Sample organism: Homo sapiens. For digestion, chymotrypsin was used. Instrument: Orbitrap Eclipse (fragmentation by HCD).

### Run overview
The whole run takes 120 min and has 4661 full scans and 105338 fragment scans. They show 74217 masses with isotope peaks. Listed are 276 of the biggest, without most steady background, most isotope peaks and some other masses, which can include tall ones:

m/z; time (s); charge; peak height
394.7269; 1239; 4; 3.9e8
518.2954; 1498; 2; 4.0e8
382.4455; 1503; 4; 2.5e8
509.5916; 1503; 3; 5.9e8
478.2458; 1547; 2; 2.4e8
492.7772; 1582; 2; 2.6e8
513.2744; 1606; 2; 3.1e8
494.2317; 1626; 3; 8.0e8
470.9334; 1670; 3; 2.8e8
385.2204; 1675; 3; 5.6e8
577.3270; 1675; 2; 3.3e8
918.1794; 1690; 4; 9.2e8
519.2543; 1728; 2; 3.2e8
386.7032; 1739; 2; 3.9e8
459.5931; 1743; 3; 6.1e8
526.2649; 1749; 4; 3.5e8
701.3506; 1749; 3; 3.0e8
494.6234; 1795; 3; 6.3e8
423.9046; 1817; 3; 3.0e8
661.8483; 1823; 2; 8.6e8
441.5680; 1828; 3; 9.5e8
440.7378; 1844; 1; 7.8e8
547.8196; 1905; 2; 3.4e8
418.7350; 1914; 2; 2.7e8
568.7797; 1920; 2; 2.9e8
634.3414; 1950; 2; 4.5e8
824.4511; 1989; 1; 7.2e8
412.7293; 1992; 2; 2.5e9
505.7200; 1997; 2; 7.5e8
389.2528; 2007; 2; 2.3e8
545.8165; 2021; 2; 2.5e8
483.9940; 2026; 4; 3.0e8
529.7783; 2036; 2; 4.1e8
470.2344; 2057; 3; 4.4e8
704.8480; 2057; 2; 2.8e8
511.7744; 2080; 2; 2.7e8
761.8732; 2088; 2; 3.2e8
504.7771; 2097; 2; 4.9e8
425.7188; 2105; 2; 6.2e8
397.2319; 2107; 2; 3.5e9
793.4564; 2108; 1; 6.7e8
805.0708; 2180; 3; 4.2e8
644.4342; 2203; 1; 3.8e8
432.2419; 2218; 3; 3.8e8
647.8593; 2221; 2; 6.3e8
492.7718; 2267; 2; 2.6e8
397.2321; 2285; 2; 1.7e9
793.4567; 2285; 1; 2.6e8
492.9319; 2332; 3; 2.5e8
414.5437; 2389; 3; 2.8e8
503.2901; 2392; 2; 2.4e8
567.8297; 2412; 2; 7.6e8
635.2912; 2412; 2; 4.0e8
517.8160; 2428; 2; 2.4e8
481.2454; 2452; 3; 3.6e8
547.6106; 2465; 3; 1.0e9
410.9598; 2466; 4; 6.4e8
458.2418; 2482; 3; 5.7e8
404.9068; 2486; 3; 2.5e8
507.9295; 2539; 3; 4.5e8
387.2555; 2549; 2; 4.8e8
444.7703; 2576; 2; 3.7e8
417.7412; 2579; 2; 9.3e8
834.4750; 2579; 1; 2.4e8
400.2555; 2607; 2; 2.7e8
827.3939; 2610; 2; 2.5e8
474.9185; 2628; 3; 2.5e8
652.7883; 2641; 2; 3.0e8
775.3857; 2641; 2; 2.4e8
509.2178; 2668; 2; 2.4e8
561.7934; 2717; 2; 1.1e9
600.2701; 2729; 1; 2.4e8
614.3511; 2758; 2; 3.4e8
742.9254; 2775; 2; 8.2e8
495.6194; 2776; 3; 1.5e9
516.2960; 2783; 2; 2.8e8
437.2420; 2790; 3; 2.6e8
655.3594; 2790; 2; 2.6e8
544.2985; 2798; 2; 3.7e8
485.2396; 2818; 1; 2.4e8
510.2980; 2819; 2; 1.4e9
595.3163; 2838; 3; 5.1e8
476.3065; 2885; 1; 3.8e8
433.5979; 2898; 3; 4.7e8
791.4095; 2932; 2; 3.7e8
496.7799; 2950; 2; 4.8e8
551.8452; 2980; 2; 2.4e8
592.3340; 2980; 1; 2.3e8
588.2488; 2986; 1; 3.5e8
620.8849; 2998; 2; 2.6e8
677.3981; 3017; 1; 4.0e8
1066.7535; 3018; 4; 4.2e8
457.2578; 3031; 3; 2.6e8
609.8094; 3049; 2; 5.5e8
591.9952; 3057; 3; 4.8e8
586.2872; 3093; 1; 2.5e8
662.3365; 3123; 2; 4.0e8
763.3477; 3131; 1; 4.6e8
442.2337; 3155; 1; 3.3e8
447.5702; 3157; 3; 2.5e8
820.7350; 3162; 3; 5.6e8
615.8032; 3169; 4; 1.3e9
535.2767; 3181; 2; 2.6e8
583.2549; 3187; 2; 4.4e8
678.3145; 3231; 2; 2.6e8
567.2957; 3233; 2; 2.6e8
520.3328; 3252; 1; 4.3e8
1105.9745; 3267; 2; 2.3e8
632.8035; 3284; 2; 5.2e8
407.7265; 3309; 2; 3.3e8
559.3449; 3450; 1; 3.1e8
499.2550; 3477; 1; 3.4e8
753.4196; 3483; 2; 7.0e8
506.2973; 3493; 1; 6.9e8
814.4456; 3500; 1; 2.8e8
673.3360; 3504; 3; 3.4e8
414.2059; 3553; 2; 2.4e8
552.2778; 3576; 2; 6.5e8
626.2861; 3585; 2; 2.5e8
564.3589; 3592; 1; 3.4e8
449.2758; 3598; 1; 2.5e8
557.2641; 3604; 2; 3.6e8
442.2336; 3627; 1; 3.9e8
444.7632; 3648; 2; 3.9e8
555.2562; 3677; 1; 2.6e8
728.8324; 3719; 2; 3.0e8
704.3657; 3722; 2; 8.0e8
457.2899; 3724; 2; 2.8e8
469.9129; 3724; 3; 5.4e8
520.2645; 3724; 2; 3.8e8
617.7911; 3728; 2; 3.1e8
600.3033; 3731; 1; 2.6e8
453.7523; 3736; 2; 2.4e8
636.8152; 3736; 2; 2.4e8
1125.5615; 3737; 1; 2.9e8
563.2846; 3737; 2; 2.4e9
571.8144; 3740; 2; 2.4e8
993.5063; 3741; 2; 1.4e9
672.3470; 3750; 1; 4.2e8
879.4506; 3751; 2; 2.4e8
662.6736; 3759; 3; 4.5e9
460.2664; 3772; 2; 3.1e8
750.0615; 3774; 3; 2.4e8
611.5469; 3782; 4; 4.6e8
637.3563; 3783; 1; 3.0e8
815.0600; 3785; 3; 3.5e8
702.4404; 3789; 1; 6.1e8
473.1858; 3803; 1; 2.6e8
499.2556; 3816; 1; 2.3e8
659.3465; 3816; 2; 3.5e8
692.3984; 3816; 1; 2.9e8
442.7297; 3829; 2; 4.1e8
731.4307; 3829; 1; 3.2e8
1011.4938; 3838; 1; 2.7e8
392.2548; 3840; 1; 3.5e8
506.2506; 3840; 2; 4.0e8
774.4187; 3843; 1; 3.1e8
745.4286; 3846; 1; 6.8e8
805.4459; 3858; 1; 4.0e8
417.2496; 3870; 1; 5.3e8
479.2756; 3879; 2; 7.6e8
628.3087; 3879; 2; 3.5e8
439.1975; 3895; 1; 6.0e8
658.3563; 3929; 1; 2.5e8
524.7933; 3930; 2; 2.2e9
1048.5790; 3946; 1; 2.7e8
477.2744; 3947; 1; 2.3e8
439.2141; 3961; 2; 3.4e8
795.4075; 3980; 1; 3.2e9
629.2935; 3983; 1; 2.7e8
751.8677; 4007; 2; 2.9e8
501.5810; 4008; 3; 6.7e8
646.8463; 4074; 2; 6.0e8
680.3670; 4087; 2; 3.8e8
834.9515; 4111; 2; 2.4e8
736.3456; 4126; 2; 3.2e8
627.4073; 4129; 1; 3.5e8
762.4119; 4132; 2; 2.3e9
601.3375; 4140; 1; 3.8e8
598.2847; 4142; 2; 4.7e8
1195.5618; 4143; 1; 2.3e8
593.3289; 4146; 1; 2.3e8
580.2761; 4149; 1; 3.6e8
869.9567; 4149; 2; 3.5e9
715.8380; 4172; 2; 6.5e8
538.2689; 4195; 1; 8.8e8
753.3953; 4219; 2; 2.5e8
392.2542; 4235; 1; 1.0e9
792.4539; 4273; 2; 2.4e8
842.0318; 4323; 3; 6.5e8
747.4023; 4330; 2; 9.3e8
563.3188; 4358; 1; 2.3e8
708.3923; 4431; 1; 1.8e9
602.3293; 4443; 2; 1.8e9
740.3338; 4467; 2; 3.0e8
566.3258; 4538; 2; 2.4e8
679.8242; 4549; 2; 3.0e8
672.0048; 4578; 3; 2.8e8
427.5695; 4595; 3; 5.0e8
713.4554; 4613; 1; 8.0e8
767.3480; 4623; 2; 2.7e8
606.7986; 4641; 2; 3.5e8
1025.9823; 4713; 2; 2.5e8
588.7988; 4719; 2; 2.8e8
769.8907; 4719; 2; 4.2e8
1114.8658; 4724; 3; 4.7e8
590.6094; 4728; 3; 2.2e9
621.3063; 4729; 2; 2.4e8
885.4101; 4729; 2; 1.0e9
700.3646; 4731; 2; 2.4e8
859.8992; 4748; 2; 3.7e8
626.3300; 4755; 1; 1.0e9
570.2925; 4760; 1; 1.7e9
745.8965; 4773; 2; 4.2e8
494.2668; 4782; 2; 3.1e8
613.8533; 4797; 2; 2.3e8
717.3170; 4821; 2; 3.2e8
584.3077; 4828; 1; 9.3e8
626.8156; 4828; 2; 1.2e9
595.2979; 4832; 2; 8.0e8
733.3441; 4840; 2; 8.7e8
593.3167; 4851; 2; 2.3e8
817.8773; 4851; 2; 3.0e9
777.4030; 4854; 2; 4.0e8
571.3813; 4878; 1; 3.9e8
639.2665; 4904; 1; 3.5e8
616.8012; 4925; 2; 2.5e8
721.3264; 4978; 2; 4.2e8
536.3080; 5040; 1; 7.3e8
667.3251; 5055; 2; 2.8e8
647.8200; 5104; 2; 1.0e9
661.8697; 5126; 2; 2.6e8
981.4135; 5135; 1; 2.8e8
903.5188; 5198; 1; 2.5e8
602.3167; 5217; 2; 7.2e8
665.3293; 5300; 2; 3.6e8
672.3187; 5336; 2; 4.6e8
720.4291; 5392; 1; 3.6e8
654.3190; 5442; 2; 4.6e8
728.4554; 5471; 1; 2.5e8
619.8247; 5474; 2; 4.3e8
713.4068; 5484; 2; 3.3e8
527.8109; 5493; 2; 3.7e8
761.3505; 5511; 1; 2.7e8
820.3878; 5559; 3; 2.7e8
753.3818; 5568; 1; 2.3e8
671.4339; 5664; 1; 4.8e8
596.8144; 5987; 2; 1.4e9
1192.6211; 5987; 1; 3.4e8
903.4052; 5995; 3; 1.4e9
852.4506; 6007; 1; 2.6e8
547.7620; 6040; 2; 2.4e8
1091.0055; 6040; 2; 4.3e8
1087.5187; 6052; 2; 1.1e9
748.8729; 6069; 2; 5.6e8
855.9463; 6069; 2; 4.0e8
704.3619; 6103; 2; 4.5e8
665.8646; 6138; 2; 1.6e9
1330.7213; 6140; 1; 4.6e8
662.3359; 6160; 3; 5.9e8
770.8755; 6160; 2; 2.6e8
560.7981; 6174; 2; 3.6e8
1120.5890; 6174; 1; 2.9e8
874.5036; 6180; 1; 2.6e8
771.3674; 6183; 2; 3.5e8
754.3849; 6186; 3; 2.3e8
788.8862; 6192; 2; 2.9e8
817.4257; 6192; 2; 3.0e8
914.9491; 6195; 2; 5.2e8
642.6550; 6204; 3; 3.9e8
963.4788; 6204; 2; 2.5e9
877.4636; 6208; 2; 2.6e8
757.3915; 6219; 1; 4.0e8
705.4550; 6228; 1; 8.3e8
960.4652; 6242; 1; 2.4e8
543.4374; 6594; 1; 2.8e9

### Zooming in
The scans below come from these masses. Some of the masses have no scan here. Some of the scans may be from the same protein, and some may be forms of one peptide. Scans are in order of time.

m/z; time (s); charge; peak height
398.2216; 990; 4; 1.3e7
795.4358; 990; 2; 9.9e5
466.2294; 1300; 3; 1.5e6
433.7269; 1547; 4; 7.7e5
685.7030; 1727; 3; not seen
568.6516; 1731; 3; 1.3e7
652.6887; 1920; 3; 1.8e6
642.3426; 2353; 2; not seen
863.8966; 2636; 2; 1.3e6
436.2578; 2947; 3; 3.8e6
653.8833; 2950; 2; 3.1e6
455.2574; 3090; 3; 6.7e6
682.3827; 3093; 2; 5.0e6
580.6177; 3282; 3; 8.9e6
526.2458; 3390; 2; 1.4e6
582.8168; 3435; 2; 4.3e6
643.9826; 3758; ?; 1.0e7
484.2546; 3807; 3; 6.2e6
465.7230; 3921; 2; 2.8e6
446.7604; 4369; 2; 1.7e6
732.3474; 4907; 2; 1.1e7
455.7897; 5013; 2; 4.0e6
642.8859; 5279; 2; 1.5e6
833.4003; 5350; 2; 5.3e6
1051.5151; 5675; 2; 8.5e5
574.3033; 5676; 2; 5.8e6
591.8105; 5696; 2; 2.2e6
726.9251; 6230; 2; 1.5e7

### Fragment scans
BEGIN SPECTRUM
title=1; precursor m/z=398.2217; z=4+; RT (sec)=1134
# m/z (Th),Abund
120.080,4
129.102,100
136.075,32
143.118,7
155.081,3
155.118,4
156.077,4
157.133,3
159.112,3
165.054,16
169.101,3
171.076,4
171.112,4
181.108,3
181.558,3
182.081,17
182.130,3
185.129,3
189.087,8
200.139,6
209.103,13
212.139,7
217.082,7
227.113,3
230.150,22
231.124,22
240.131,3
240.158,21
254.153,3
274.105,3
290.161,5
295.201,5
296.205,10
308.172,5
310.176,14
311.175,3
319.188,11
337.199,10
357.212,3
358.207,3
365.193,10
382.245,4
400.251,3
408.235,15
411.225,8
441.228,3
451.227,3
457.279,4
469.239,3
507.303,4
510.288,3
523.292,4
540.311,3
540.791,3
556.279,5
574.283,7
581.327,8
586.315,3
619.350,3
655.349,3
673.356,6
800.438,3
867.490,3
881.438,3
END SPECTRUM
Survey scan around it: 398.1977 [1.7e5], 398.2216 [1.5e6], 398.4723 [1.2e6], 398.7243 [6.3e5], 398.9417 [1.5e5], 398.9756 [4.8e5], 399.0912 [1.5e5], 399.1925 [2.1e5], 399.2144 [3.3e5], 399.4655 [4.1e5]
Annotation: y1 +Y = 182.08; y2 +K = 310.18; y3 +T = 411.23; y4 +V = 510.29; y5 +A = 581.33; y8 +GTK = 867.49; b2 +AK = 200.14; b3 +H = 337.20; b3^2 = 169.10; b4 +A = 408.24; b5 +V = 507.30; b5^2 = 254.15; b9 = 881.44; b9^2 = 441.23; b11^2 +KA = 540.79; b2-H2O = 182.13; b3-H2O = 319.19; internal SEG = 274.11; internal HAV = 308.17; internal GTKA = 358.21; internal TKAV = 400.25; imm(Y) = 136.08
Possible identities:
1) AKHAVSEGTKAVTKY [secure]

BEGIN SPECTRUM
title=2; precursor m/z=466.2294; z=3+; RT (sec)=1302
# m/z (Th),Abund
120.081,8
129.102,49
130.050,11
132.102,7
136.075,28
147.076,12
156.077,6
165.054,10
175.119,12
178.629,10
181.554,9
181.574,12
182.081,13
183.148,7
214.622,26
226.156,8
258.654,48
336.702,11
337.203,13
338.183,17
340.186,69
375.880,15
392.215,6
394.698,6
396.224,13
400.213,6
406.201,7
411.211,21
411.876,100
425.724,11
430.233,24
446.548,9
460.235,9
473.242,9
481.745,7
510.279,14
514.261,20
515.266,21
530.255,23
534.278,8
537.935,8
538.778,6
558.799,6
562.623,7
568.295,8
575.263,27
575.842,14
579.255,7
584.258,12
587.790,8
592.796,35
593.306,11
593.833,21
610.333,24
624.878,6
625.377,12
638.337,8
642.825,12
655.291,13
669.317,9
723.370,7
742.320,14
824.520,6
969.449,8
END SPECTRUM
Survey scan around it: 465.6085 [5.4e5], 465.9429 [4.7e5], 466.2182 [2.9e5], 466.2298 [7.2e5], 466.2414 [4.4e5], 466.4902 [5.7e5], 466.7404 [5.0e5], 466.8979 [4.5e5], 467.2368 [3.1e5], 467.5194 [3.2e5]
Annotation: y1 +Y = 182.08; y2 +R = 338.18; y4 +MD = 584.26; y5 +A = 655.29; y6 +S = 742.32; y8 +VQ = 969.45; b3^2 +RRD = 214.62; b9^2 = 530.26; b3-NH3 = 411.21; b4-NH3 = 510.28; b5-NH3 = 638.34; imm(Y) = 136.08
Possible identities:
1) RRDVQSAMDRY [secure]

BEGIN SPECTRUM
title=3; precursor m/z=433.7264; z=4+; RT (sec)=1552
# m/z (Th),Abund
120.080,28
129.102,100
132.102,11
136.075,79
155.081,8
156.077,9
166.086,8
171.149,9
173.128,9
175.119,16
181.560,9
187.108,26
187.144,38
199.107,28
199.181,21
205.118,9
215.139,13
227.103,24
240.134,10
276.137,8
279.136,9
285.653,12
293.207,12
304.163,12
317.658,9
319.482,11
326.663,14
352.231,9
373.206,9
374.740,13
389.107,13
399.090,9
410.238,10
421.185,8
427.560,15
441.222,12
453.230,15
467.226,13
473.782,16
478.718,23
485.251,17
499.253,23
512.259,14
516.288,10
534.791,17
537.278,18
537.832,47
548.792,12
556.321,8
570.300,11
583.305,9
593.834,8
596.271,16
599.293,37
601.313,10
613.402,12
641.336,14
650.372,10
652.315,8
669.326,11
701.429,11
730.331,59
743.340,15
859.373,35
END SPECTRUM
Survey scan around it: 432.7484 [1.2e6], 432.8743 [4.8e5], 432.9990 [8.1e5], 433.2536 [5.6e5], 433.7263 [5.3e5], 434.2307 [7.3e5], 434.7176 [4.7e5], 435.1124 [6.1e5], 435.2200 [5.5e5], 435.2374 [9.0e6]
Annotation: y1 +R = 175.12; y2 +E = 304.16; y3 +H = 441.22; y4 +A = 512.26; y5 +S = 599.29; y6 +M = 730.33; y7 +E = 859.37; y8^2 +P = 478.72; y8^3 = 319.48; b2^2 +KK = 129.10; b6 = 613.40; y7-H2O^2 = 421.19; imm(Y) = 136.08
Possible identities:
1) KKVGSLYPEMSAHER [secure]

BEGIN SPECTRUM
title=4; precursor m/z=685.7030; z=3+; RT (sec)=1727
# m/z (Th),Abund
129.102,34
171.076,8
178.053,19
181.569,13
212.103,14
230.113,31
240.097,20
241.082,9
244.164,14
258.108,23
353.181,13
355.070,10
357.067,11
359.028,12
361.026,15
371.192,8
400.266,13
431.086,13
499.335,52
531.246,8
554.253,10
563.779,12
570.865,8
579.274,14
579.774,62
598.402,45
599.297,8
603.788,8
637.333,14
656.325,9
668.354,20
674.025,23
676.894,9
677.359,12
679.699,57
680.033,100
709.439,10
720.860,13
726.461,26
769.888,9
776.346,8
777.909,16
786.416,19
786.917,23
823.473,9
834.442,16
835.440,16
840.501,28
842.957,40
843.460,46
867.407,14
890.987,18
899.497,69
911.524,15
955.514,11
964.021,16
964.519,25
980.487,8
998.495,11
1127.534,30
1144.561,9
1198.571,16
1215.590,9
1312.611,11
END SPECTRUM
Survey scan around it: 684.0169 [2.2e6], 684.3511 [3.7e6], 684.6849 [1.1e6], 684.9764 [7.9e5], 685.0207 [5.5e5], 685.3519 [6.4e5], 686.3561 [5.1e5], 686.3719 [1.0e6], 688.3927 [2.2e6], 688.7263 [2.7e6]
Annotation: y2 +PK = 244.16; y3 +R = 400.27; y4 +V = 499.34; y5 +V = 598.40; y6 +Q = 726.46; y7 +N = 840.50; y14^2 = 786.42; y15^2 +I = 842.96; y16^2 +I = 899.50; y17^2 +E = 964.02; b2 +QE = 258.11; b3 +I = 371.19; b10 = 1144.56; b11 +A = 1215.59; y1-H2O = 129.10; y6-NH3 = 709.44; y7-NH3 = 823.47; y14-NH3^2 = 777.91; y15-NH3^2 = 834.44; y16-NH3^2 = 890.99; y17-NH3^2 = 955.51; b2-H2O = 240.10; b2-NH3 = 241.08; b3-H2O = 353.18; b9-NH3 = 998.50; b10-NH3 = 1127.53; b10-H2O^2 = 563.78; b11-NH3 = 1198.57; b11-H2O^2 = 599.30; b12-NH3 = 1312.61; b14-H2O^2 = 769.89; a2 = 230.11; precursor-H2O^3 = 679.70; precursor-NH3^3 = 680.03; y14^2 iso1 = 786.92; y15^2 iso1 = 843.46; y17^2 iso1 = 964.52
Possible identities:
1) QEIINRSSSEANQVVRPK [secure]

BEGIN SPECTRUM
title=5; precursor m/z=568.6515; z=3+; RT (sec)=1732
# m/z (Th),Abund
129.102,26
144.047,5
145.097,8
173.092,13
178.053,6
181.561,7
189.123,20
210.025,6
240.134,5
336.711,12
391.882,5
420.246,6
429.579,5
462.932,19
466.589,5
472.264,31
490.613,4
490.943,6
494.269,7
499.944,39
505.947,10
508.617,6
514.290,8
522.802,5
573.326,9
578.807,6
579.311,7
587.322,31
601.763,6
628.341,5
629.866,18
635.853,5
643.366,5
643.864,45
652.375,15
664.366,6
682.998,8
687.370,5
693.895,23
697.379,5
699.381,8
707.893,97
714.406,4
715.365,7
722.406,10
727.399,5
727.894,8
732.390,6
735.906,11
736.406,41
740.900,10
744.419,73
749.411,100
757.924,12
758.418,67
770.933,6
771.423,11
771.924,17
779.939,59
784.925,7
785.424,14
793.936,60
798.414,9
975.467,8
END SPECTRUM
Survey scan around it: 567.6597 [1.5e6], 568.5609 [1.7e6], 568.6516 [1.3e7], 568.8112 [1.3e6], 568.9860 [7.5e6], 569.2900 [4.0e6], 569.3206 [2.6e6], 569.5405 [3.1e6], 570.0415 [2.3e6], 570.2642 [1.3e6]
Annotation: y2 +AV = 189.12; b5 = 587.32; b9^2 = 522.80; b11^2 +EI = 643.86; b12^2 +Q = 707.89; b13^2 +T = 758.42; b14^2 +A = 793.94; y5-NH3 = 514.29; y13-H2O^2 = 722.41; b10-NH3^2 = 578.81; b12-NH3^2 = 699.38; b13-H2O^2 = 749.41; b14-H2O^2 = 784.93; b14-NH3^2 = 785.42; internal TA-CO = 145.10; internal TA = 173.09; b10-NH3^2 iso1 = 579.31
Possible identities:
1) NKRSTITSREIQTAV [probable]

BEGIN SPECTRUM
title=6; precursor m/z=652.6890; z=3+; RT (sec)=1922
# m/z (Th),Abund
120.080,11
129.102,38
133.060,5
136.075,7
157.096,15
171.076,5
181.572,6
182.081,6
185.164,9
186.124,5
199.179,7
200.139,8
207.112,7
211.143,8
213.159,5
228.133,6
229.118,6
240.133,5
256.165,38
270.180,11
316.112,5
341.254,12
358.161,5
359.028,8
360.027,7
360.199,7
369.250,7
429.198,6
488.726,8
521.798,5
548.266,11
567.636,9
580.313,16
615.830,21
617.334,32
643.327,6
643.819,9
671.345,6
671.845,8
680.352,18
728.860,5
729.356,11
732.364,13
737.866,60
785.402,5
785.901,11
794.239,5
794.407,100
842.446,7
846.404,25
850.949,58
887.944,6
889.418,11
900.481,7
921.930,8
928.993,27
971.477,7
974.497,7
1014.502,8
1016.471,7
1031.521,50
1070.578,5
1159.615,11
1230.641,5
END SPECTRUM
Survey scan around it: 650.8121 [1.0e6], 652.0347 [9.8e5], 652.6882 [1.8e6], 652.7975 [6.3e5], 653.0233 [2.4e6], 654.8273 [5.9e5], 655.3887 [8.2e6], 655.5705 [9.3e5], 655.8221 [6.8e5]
Annotation: y3 +QGR = 360.20; y6 +GTV = 617.33; y7 +D = 732.36; y8 +N = 846.40; y9 +K = 974.50; y10 +G = 1031.52; y11 +K = 1159.62; y11^2 = 580.31; y12^2 +A = 615.83; y13^2 +E = 680.35; y14^2 +D = 737.87; y15^2 +L = 794.41; y16^2 +I = 850.95; y16^3 = 567.64; y17^2 +V = 900.48; y18^2 +G = 928.99; b2 +VG = 157.10; b3 +V = 256.17; b4 +I = 369.25; y10-NH3 = 1014.50; y13-H2O^2 = 671.35; y14-H2O^2 = 728.86; y14-NH3^2 = 729.36; y15-H2O^2 = 785.40; y15-NH3^2 = 785.90; a2 = 129.10; a4 = 341.25; internal VI-CO = 185.16; internal KG = 186.12; internal AK = 200.14; internal VI = 213.16; internal VQ = 228.13; internal LD = 229.12; internal GVI = 270.18; internal DEA = 316.11; internal LDE = 358.16; internal LDEA = 429.20; y13-H2O^2 iso1 = 671.85
Possible identities:
1) VGVILDEAKGKNDGTVQGR [secure]

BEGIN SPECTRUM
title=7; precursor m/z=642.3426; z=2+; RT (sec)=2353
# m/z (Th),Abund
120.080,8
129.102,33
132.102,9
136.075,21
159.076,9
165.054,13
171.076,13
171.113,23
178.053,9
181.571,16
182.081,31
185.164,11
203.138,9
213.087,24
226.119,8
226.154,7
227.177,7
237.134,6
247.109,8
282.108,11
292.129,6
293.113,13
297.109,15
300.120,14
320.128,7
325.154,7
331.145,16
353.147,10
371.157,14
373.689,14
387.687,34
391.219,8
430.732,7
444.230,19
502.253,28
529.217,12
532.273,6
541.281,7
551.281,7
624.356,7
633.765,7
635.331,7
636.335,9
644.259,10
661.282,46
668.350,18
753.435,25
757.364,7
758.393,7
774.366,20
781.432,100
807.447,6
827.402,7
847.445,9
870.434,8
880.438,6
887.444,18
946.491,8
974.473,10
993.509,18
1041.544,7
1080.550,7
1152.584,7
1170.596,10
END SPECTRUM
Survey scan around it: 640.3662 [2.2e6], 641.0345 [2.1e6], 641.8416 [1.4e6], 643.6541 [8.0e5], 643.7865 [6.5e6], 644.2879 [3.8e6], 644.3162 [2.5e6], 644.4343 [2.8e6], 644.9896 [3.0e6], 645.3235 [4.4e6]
Annotation: y1 +L = 132.10; y2 +A = 203.14; y5 +PDS = 502.25; y10 = 1041.54; b2 +LG = 171.11; b8 = 781.43; b8^2 = 391.22; b10 +PD = 993.51; b11 +S = 1080.55; y12-NH3 = 1152.58; b7-NH3 = 636.34; b9-H2O^2 = 430.73; a8 = 753.44; internal PDS-H2O = 282.11; internal PDS = 300.12; internal PDSA = 371.16
Possible identities:
1) LGAGRTPQPDSAL with an M+1 precursor [secure]

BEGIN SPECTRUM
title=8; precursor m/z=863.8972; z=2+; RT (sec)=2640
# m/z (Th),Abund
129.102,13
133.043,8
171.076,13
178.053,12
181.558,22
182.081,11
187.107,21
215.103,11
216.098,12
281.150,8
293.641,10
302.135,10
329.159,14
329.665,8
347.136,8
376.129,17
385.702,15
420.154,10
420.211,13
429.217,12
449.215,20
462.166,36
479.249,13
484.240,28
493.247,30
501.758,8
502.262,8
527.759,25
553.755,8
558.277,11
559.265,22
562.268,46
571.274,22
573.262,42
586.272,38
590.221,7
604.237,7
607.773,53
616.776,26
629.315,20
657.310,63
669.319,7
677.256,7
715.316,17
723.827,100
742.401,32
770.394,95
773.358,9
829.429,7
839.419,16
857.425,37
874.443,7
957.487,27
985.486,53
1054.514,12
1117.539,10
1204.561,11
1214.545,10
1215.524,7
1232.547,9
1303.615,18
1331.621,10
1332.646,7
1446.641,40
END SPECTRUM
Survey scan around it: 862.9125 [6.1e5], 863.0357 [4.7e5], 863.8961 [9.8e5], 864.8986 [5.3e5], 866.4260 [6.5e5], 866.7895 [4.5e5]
Annotation: y1 +Y = 182.08; y2 +V = 281.15; b3 +RYE = 449.22; b4 +H = 586.27; b5 +A = 657.31; b6 +L = 770.39; b7 +S = 857.43; b7^2 = 429.22; b8 +Q = 985.49; b8^2 = 493.25; b9^2 +C(+57.02) = 573.26; b10 +S = 1232.55; b10^2 = 616.78; b11 +V = 1331.62; b12 +D = 1446.64; b12^2 = 723.83; b13^2 +V = 773.36; b7-H2O = 839.42; b7-H2O^2 = 420.21; b8-H2O^2 = 484.24; b10-H2O = 1214.55; b10-NH3 = 1215.52; b10-H2O^2 = 607.77; b12-NH3^2 = 715.32; a4 = 558.28; a5 = 629.32; a6 = 742.40; a7 = 829.43; a8 = 957.49; a11 = 1303.62; internal SV = 187.11; internal VD = 215.10; internal SQ = 216.10; internal SVD = 302.14; internal C(+57.02)SV = 347.14; internal SQC(+57.02) = 376.13; internal C(+57.02)SVD = 462.17; imm(C(cam)) = 133.04
Possible identities:
1) RYEHALSQC(+57.02)SVDVY [secure]

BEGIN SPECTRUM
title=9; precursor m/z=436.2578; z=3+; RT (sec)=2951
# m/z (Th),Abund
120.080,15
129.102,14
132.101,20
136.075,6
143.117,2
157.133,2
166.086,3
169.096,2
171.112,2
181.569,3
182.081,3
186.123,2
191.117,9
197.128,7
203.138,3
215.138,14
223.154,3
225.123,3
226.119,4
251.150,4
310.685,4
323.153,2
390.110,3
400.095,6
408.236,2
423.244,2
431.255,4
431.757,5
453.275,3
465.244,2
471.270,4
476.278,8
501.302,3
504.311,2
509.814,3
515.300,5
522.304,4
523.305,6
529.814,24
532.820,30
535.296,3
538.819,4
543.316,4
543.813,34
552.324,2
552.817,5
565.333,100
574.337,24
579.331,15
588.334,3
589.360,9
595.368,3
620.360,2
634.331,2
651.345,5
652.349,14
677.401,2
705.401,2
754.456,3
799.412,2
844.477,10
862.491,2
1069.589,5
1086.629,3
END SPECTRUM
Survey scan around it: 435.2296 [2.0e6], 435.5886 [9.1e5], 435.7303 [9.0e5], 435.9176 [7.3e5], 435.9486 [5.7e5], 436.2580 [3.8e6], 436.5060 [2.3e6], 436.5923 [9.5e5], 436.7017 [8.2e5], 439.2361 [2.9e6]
Annotation: y1 +L = 132.10; y2 +A = 203.14; y8 = 754.46; y10^2 +PR = 504.31; y11^2 +G = 532.82; y12^2 +L = 589.36; b11^2 = 552.82; b12^2 +A = 588.33; b2-H2O = 225.12; b5-H2O = 535.30; b7-H2O = 705.40; b8-NH3 = 862.49; b8-H2O^2 = 431.26; b10-H2O^2 = 515.30; b11-H2O^2 = 543.81; b12-H2O^2 = 579.33; a2 = 215.14; internal PAG = 226.12; b8-H2O^2 iso1 = 431.76
Possible identities:
1) ELGPRGIRPAGAL [secure]

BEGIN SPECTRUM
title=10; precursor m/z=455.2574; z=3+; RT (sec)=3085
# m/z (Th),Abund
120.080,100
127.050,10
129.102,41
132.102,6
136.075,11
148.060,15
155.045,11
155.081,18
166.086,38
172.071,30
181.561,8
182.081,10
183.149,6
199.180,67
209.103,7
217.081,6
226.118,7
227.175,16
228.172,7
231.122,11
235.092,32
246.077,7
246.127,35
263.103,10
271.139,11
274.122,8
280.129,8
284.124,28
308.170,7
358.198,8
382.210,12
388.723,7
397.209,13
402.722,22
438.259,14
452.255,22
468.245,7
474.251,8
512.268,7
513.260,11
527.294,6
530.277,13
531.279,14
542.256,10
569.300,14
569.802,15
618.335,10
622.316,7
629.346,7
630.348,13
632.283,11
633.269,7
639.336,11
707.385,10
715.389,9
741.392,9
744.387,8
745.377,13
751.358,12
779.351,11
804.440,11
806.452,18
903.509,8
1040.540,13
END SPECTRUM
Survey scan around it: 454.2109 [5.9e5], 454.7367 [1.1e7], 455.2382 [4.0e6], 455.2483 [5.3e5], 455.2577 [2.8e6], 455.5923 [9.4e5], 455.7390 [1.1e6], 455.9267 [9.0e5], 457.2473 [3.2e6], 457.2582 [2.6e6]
Annotation: y1 +E = 148.06; y2 +S = 235.09; y5 +HAV = 542.26; y7 +AK = 741.39; y10 +GEL = 1040.54; y11^2 +P = 569.30; b2 +LL = 227.18; y2-H2O = 217.08; a2 = 199.18; y11^2 iso1 = 569.80
Possible identities:
1) LLPGELAKHAVSE [secure]

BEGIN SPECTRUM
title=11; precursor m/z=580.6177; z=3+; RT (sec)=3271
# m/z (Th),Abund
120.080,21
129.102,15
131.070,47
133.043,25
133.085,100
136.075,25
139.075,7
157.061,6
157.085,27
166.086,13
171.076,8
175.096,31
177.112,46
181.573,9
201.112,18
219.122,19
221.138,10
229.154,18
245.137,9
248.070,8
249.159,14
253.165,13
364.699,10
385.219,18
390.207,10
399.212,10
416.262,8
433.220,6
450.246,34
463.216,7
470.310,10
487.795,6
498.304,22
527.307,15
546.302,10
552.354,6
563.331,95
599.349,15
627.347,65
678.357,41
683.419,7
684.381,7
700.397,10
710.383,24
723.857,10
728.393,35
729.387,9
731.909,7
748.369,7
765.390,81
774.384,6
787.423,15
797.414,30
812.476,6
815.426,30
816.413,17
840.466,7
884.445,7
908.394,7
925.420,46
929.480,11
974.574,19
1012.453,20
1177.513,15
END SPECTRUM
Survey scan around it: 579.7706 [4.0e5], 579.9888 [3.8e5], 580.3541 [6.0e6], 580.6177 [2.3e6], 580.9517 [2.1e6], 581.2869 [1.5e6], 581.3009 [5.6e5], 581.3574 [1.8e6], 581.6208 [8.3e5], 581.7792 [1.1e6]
Annotation: y1 +F = 166.09; y3 +RQ = 450.25; y4 +I = 563.33; y5 +D = 678.36; y6 +S = 765.39; y7 +C(+57.02) = 925.42; y7^2 = 463.22; y8 +S = 1012.45; b3 +LRD = 385.22; b4 +L = 498.30; b5 +E = 627.35; b6 +T = 728.39; b6^2 = 364.70; b7 +S = 815.43; b10 +C(+57.02)SD = 1177.51; b12^2 +IR = 723.86; y3-NH3 = 433.22; y4-NH3 = 546.30; y6-NH3 = 748.37; y7-NH3 = 908.39; b2-NH3 = 253.17; b6-H2O = 710.38; b7-H2O = 797.41; b7-H2O^2 = 399.21; a4 = 470.31; a5 = 599.35; a6 = 700.40; internal SC(+57.02) = 248.07; imm(F) = 120.08; imm(C(cam)) = 133.04
Possible identities:
1) LRDLETSC(+57.02)SDIRQF [secure]

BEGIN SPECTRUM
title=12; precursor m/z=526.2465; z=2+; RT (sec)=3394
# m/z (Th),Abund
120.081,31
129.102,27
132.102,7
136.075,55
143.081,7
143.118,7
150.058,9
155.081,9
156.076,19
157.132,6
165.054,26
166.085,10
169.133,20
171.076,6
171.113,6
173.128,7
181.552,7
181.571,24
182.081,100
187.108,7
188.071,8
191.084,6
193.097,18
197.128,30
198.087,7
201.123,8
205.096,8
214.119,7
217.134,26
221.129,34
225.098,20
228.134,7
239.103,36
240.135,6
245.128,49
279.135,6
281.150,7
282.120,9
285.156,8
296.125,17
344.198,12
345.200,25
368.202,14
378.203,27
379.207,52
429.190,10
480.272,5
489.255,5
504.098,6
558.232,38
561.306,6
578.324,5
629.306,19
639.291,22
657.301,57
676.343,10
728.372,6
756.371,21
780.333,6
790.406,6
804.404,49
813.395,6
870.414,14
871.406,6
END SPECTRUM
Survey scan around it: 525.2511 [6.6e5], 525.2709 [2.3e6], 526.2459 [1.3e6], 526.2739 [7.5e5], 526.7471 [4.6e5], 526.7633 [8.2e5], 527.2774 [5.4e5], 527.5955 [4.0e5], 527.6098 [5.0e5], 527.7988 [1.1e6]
Annotation: y1 +Y = 182.08; y2 +G = 239.10; y3 +G = 296.13; b2 +SH = 225.10; b3 +G = 282.12; b4 +F = 429.19; b5 +E = 558.23; b6 +V = 657.30; b7 +V = 756.37; b8 +G = 813.40; b9 +G = 870.41; b6-H2O = 639.29; a6 = 629.31; a7 = 728.37; internal VGG = 214.12; imm(F) = 120.08; imm(Y) = 136.08
Possible identities:
1) SHGFEVVGGY [secure]

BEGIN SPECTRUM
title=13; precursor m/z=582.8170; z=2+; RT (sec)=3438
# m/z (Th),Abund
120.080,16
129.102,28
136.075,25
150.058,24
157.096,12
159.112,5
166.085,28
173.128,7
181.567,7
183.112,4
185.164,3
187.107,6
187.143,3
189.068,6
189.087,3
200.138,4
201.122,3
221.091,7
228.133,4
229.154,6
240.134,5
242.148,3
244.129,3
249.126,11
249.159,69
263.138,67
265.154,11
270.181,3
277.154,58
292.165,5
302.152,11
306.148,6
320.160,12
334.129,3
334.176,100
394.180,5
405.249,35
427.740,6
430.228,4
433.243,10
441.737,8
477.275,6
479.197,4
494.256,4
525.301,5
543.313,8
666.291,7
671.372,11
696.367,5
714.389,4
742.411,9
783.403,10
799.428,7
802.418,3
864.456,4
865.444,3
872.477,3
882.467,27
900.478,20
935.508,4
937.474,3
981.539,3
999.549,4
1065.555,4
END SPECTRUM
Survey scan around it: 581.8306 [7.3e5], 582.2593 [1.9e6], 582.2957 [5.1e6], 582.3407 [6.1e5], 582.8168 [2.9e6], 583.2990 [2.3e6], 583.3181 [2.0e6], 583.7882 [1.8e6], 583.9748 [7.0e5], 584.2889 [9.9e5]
Annotation: y1 +F = 166.09; y2 +V = 265.15; y5 +AGT = 494.26; y10 = 1065.56; b2 +VS = 187.11; b4 +DK = 430.23; b5 +L = 543.31; b6 +Q = 671.37; b7 +A = 742.41; b8 +G = 799.43; b9 +T = 900.48; b10 +V = 999.55; b5-H2O = 525.30; b9-H2O = 882.47; b9-H2O^2 = 441.74; b10-H2O = 981.54; a2 = 159.11; a9 = 872.48; imm(F) = 120.08
Possible identities:
1) VSDKLQAGTVF [secure]

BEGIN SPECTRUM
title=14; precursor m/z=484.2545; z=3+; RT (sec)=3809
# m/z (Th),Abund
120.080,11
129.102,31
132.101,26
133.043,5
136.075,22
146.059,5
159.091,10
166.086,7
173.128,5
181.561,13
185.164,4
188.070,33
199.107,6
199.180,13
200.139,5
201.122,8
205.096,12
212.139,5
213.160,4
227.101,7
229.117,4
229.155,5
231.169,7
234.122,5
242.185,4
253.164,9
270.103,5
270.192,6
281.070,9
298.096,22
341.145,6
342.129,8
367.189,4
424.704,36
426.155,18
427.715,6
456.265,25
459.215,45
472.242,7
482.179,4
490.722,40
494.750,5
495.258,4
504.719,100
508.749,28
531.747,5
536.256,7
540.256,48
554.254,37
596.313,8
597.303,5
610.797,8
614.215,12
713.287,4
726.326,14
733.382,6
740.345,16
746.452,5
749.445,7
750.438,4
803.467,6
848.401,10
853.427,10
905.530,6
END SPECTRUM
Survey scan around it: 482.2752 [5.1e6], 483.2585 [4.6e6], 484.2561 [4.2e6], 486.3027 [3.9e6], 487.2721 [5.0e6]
Annotation: y1 +L = 132.10; y2 +V = 231.17; b2 +LR = 270.19; b6 = 596.31; b7 +H = 733.38; b7^2 = 367.19; b8 +D = 848.40; b8^2 = 424.70; b9^2 +C(+57.02) = 504.72; b10^2 +V = 554.25; b11^2 +L = 610.80; y2-H2O = 213.16; b2-NH3 = 253.16; imm(C(cam)) = 133.04
Possible identities:
1) LRPGGDHDC(+57.02)VLVL [secure]

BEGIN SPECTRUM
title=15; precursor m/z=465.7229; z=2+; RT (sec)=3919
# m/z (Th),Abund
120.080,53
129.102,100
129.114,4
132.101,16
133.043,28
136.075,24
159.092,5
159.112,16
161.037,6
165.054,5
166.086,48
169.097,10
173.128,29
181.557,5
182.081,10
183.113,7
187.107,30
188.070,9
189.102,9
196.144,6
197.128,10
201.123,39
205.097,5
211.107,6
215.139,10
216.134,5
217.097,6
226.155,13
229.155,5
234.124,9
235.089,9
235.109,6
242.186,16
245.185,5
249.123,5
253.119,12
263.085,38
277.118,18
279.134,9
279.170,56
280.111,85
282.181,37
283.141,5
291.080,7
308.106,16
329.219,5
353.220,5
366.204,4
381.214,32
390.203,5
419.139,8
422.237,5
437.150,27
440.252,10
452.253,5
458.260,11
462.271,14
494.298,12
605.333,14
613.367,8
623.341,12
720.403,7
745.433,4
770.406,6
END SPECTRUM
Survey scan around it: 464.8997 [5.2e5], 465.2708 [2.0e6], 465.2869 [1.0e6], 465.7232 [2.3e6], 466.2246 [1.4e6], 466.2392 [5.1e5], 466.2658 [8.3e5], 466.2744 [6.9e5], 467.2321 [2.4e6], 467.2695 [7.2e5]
Annotation: y1 +F = 166.09; y2 +S = 253.12; y3 +K = 381.21; y4 +I = 494.30; y5 +E = 623.34; y6 +F = 770.41; b2 +C(+57.02)F = 308.11; b3 +E = 437.15; y2-H2O = 235.11; y5-H2O = 605.33; b3-H2O = 419.14; a1 = 133.04; a2 = 280.11; internal IKS = 329.22; internal FEI = 390.20; internal EIKS = 458.26; imm(F) = 120.08
Possible identities:
1) C(+57.02)FEIKSF [secure]

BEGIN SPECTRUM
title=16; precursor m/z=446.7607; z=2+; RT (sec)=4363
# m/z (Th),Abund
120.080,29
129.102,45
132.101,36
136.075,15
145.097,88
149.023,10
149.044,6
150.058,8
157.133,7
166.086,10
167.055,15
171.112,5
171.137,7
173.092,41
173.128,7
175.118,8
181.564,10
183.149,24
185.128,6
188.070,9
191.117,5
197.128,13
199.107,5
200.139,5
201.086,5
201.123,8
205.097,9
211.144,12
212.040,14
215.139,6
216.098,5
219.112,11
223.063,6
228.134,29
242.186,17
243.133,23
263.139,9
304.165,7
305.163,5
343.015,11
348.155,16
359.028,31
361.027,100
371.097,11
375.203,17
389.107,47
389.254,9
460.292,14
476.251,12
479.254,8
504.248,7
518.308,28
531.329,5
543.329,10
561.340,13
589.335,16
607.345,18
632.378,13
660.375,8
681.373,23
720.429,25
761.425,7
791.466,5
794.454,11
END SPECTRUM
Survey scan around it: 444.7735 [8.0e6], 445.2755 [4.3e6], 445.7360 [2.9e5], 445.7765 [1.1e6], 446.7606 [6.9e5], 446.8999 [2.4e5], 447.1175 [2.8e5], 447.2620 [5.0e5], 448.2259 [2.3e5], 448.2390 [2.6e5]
Annotation: y1 +L = 132.10; y4 +FAE = 479.25; y5 +K = 607.35; y6 +L = 720.43; y7 +A = 791.47; b2 +TA = 173.09; b5 +LKF = 561.34; b6 +A = 632.38; b7 +E = 761.43; y2-H2O = 243.13; y5-H2O = 589.34; b5-H2O = 543.33; a2 = 145.10; internal FAE = 348.16; internal LKF = 389.25; internal ALKF = 460.29; internal KFAE = 476.25; imm(F) = 120.08
Possible identities:
1) TALKFAEL [secure]

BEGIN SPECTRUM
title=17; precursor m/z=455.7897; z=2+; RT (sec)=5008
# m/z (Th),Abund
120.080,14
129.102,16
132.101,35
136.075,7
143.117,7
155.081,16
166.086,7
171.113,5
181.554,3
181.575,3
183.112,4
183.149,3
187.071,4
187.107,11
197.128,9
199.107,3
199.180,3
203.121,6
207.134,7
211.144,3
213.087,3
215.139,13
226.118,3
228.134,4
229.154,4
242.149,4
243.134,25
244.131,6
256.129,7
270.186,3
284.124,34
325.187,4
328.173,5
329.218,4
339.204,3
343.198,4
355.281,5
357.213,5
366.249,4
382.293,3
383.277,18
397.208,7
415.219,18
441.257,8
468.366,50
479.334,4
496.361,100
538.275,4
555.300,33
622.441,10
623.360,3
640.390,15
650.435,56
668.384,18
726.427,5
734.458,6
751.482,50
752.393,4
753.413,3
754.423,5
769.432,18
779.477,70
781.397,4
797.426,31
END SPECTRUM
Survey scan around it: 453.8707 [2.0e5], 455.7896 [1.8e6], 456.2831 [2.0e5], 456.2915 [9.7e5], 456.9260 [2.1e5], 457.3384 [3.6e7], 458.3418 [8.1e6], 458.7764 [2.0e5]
Annotation: y1 +L = 132.10; y4 +PGE = 415.22; b3 +RLL = 383.28; b4 +L = 496.36; b6 +PG = 650.44; b7 +E = 779.48; y2-H2O = 243.13; y4-H2O = 397.21; b3-NH3 = 366.25; b4-NH3 = 479.33; a3 = 355.28; a4 = 468.37; a6 = 622.44; a7 = 751.48; internal PG = 155.08; internal LP-CO = 183.15; internal GE = 187.07; internal LP = 211.14; internal PGE = 284.12
Possible identities:
1) RLLLPGEL [secure]

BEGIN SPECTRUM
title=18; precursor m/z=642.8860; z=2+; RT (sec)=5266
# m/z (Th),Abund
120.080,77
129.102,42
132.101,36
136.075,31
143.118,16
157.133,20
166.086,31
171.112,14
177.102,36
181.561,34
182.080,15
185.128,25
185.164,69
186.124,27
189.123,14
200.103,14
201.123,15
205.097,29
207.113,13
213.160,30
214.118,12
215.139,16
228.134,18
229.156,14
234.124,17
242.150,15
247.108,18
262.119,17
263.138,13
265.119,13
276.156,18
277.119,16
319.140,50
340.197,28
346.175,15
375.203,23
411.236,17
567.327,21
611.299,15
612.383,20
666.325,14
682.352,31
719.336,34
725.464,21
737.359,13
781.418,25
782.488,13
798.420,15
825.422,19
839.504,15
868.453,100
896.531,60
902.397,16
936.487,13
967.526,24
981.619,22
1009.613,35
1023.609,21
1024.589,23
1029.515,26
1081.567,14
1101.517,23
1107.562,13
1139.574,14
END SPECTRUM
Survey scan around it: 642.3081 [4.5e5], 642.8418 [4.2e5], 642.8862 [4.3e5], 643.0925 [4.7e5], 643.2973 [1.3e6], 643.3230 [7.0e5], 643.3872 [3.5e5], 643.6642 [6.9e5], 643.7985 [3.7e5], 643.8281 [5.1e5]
Annotation: y1 +L = 132.10; y2 +G = 189.12; y3 +S = 276.16; b6 = 612.38; b7 +L = 725.46; b8 +G = 782.49; b9 +G = 839.50; b10 +G = 896.53; b11 +I = 1009.61; y2-H2O = 171.11; a11 = 981.62
Possible identities:
1) GRTVVVLGGGISGL [probable]

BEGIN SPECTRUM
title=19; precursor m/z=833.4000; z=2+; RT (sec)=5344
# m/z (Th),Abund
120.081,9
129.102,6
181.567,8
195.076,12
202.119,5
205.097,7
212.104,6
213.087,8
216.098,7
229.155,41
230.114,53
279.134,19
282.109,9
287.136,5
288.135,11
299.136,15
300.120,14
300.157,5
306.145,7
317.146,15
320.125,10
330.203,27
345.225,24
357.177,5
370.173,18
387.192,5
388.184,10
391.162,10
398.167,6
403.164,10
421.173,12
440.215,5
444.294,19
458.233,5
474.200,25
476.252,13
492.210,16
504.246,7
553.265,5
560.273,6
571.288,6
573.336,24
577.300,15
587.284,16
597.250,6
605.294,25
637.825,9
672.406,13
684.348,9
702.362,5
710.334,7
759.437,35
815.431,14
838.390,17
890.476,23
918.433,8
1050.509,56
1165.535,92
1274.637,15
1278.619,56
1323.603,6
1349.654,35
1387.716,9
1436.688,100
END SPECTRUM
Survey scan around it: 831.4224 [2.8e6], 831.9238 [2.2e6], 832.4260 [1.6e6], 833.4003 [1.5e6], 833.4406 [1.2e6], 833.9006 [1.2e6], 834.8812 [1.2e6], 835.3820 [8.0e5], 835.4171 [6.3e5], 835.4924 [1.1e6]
Annotation: y3 +GRL = 345.23; y4 +V = 444.29; y5 +E = 573.34; y6 +V = 672.41; y7 +S = 759.44; y8 +M = 890.48; y9 +C(+57.02) = 1050.51; y10 +D = 1165.54; y11 +L = 1278.62; y12 +A = 1349.65; y13 +S = 1436.69; b2 +TQ = 230.11; b3 +S = 317.15; b4 +A = 388.18; y13-NH3^2 = 710.33; b2-H2O = 212.10; b2-NH3 = 213.09; b3-H2O = 299.14; b3-NH3 = 300.12; b4-H2O = 370.17; a2 = 202.12; internal QS = 216.10; internal QSA = 287.14; internal ALD = 300.16
Possible identities:
1) TQSALDC(+57.02)MSVEVGRL [secure]

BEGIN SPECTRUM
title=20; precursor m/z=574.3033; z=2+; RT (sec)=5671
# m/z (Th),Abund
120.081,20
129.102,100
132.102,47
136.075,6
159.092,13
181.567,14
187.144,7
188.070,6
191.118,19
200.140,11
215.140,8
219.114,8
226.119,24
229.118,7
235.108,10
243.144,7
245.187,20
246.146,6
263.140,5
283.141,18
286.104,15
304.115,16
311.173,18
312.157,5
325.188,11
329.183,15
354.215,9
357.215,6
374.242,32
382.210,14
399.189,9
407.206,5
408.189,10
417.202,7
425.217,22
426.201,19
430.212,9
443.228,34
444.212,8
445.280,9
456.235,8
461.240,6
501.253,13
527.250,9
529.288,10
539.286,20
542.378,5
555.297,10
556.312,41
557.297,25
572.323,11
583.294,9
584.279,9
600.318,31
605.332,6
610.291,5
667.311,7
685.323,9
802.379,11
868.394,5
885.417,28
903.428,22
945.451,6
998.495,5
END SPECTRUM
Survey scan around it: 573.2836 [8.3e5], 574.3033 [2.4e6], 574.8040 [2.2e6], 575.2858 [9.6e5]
Annotation: y1 +L = 132.10; y2 +L = 245.19; b2 +AF = 219.11; b5 +GPQ = 501.25; b6 +V = 600.32; b8 +SD = 802.38; b9 +T = 903.43; b6-NH3 = 583.29; b9-H2O = 885.42; b10-H2O = 998.50; a2 = 191.12; a6 = 572.32; internal GPQ = 283.14; internal SDT-H2O = 286.10; internal SDT = 304.12; internal PQV = 325.19; internal GPQV = 382.21; internal SDTL = 417.20; internal FGPQ = 430.21; internal PQVSD = 527.25; imm(F) = 120.08
Possible identities:
1) AFGPQVSDTLL [secure]

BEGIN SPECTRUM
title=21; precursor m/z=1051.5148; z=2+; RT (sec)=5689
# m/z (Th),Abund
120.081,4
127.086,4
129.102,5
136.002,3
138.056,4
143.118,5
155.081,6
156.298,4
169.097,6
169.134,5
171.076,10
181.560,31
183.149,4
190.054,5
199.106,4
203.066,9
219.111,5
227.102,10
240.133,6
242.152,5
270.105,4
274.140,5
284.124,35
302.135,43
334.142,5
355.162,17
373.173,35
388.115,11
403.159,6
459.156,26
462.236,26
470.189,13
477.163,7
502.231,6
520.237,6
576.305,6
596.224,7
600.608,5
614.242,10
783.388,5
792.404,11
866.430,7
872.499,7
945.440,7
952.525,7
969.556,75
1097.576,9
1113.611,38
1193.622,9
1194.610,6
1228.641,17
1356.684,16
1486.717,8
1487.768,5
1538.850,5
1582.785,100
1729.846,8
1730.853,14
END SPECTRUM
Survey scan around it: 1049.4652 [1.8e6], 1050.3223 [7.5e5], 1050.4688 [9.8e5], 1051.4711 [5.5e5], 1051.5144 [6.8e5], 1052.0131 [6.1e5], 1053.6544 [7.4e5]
Annotation: y8 = 872.50; y9 +P = 969.56; y11 +GS = 1113.61; y12 +D = 1228.64; y13 +Q = 1356.68; y15 +PE = 1582.79; y16 +F = 1729.85; b2 +DS = 203.07; b3 +V = 302.14; b4 +A = 373.17; b5 +F = 520.24; y9-NH3 = 952.53; y15-NH3^2 = 783.39; b3-H2O = 284.12; b4-H2O = 355.16; b5-H2O = 502.23; a3 = 274.14; internal PG-CO = 127.09; internal PG = 155.08; internal PE-CO = 199.11; internal AF = 219.11; internal PE = 227.10; internal PEQD = 470.19; internal PEQDGS = 614.24; imm(F) = 120.08; y16 iso1 = 1730.85
Possible identities:
1) DSVAFPEQDGSPPGLRVTVM [probable]

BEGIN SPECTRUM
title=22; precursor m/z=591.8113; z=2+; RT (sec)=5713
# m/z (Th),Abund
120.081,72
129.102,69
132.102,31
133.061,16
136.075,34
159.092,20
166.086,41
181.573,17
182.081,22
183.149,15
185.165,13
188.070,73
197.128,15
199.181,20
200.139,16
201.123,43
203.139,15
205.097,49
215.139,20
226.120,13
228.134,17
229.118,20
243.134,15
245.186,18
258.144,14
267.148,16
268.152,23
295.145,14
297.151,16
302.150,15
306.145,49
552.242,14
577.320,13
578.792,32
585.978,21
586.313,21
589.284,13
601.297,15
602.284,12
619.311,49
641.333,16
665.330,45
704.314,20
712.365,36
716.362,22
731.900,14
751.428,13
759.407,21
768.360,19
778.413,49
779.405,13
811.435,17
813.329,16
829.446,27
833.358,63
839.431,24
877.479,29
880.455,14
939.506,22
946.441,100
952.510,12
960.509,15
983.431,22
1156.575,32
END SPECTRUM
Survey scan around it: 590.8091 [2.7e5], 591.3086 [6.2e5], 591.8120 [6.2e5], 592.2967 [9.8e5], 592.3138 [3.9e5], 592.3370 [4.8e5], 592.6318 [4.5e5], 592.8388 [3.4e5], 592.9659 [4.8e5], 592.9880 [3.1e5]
Annotation: y1 +W = 205.10; y2 +T = 306.15; b2 +LE = 243.13; b5 +DHG = 552.24; b6 +L = 665.33; b7 +L = 778.41; b8 +V = 877.48; b9-H2O = 960.51; a2 = 215.14; imm(W) = 159.09
Possible identities:
1) LEDHGLLVTW [secure]
Probable second peptide in the scan: KDLFDPIIEDRHGGY, 3+, precursor 592.30. Ions: y1 = 182.08; y5 = 589.28; b5 = 619.31; y6 = 704.31; b6 = 716.36; b7 = 829.45; y7 = 833.36; y8 = 946.44; y10 = 1156.58

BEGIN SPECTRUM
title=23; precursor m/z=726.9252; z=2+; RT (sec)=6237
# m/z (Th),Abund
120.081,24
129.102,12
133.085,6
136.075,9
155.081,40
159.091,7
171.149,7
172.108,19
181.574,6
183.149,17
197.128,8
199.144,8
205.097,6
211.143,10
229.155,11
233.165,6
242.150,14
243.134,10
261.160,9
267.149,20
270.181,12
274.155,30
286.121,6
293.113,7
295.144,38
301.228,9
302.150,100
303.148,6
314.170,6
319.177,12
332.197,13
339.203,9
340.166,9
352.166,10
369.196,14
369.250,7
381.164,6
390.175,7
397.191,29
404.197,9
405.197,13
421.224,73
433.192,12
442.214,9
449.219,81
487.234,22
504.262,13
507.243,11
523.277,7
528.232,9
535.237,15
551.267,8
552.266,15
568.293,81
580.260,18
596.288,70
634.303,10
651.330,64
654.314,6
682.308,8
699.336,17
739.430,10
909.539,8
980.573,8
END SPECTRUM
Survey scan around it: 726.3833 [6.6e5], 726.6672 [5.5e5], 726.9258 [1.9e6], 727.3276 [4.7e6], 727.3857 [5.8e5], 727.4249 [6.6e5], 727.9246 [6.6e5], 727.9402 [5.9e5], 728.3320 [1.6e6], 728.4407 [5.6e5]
Annotation: b2 +VV = 199.14; b3 +A = 270.18; b4 +V = 369.25; b7 +LQE = 739.43; b9 +VA = 909.54; b10 +A = 980.57; y2-H2O = 242.15; y2-NH3 = 243.13; y3-NH3 = 314.17; a2 = 171.15
Possible identities:
1) VVAVLQEVAAAAAQL [probable]

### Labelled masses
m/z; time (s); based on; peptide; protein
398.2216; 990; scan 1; AKHAVSEGTKAVTKY; H2BC5 (or a close relative)
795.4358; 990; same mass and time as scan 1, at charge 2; AKHAVSEGTKAVTKY; H2BC5 (or a close relative)
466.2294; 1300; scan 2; RRDVQSAMDRY; UBR3
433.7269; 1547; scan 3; KKVGSLYPEMSAHER; DCTN1
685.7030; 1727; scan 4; QEIINRSSSEANQVVRPK; UBR3
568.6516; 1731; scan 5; NKRSTITSREIQTAV; H2BC5 (or a close relative)
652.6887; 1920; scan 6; VGVILDEAKGKNDGTVQGR; DCTN1
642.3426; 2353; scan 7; LGAGRTPQPDSAL with an M+1 precursor; PPOX
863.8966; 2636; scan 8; RYEHALSQC(+57.02)SVDVY; DCTN1
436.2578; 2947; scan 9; ELGPRGIRPAGAL; PPOX
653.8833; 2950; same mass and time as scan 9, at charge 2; ELGPRGIRPAGAL; PPOX
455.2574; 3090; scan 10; LLPGELAKHAVSE; H2BC5 (or a close relative)
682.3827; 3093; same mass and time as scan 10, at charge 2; LLPGELAKHAVSE; H2BC5 (or a close relative)
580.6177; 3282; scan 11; LRDLETSC(+57.02)SDIRQF; DCTN1
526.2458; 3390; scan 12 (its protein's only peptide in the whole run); SHGFEVVGGY; JPH1 (rests on one peptide)
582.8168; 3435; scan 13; VSDKLQAGTVF; ALDH1L1
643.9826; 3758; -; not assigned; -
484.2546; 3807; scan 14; LRPGGDHDC(+57.02)VLVL; DCTN1
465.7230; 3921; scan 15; C(+57.02)FEIKSF; UBR3
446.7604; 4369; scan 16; TALKFAEL; ALDH1L1 (or a close relative)
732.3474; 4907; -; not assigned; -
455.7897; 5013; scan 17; RLLLPGEL; H2BC5 (or a close relative)
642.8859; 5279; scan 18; GRTVVVLGGGISGL; PPOX
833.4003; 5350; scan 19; TQSALDC(+57.02)MSVEVGRL; DCTN1
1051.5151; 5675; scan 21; DSVAFPEQDGSPPGLRVTVM; PPOX
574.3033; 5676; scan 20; AFGPQVSDTLL; DCTN1
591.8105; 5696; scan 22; LEDHGLLVTW; UBR3
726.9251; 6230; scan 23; VVAVLQEVAAAAAQL; DCTN1

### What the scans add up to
- Scans 1, 5, 10 and 17: 4 peptides of Histone H2B type 1-D (H2BC5, P58876). These scans cover residues 85-122 of its 126 residues. Each could also come from a close relative.
- Scans 2, 4, 15 and 22: 4 peptides of E3 ubiquitin-protein ligase UBR3 (UBR3, Q6ZT12). These scans cover residues 531-540, 875-885, 1047-1064 and 1718-1724 of its 1888 residues.
- Scans 3, 6, 8, 11, 14, 19, 20 and 23: 8 peptides of Dynactin subunit 1 (DCTN1, Q14203). These scans cover residues 58-76, 597-609, 669-697, 753-767, 784-797, 818-828 and 837-851 of its 1278 residues.
- Scans 7, 9, 18 and 21: 4 peptides of Protoporphyrinogen oxidase (PPOX, P50336). These scans cover residues 2-15, 55-67, 203-215 and 349-368 of its 477 residues.
- Scans 13 and 16: 2 peptides of Cytosolic 10-formyltetrahydrofolate dehydrogenase (ALDH1L1, O75891). These scans cover residues 605-612 and 849-859 of its 902 residues. 1 of the peptides could also come from a close relative.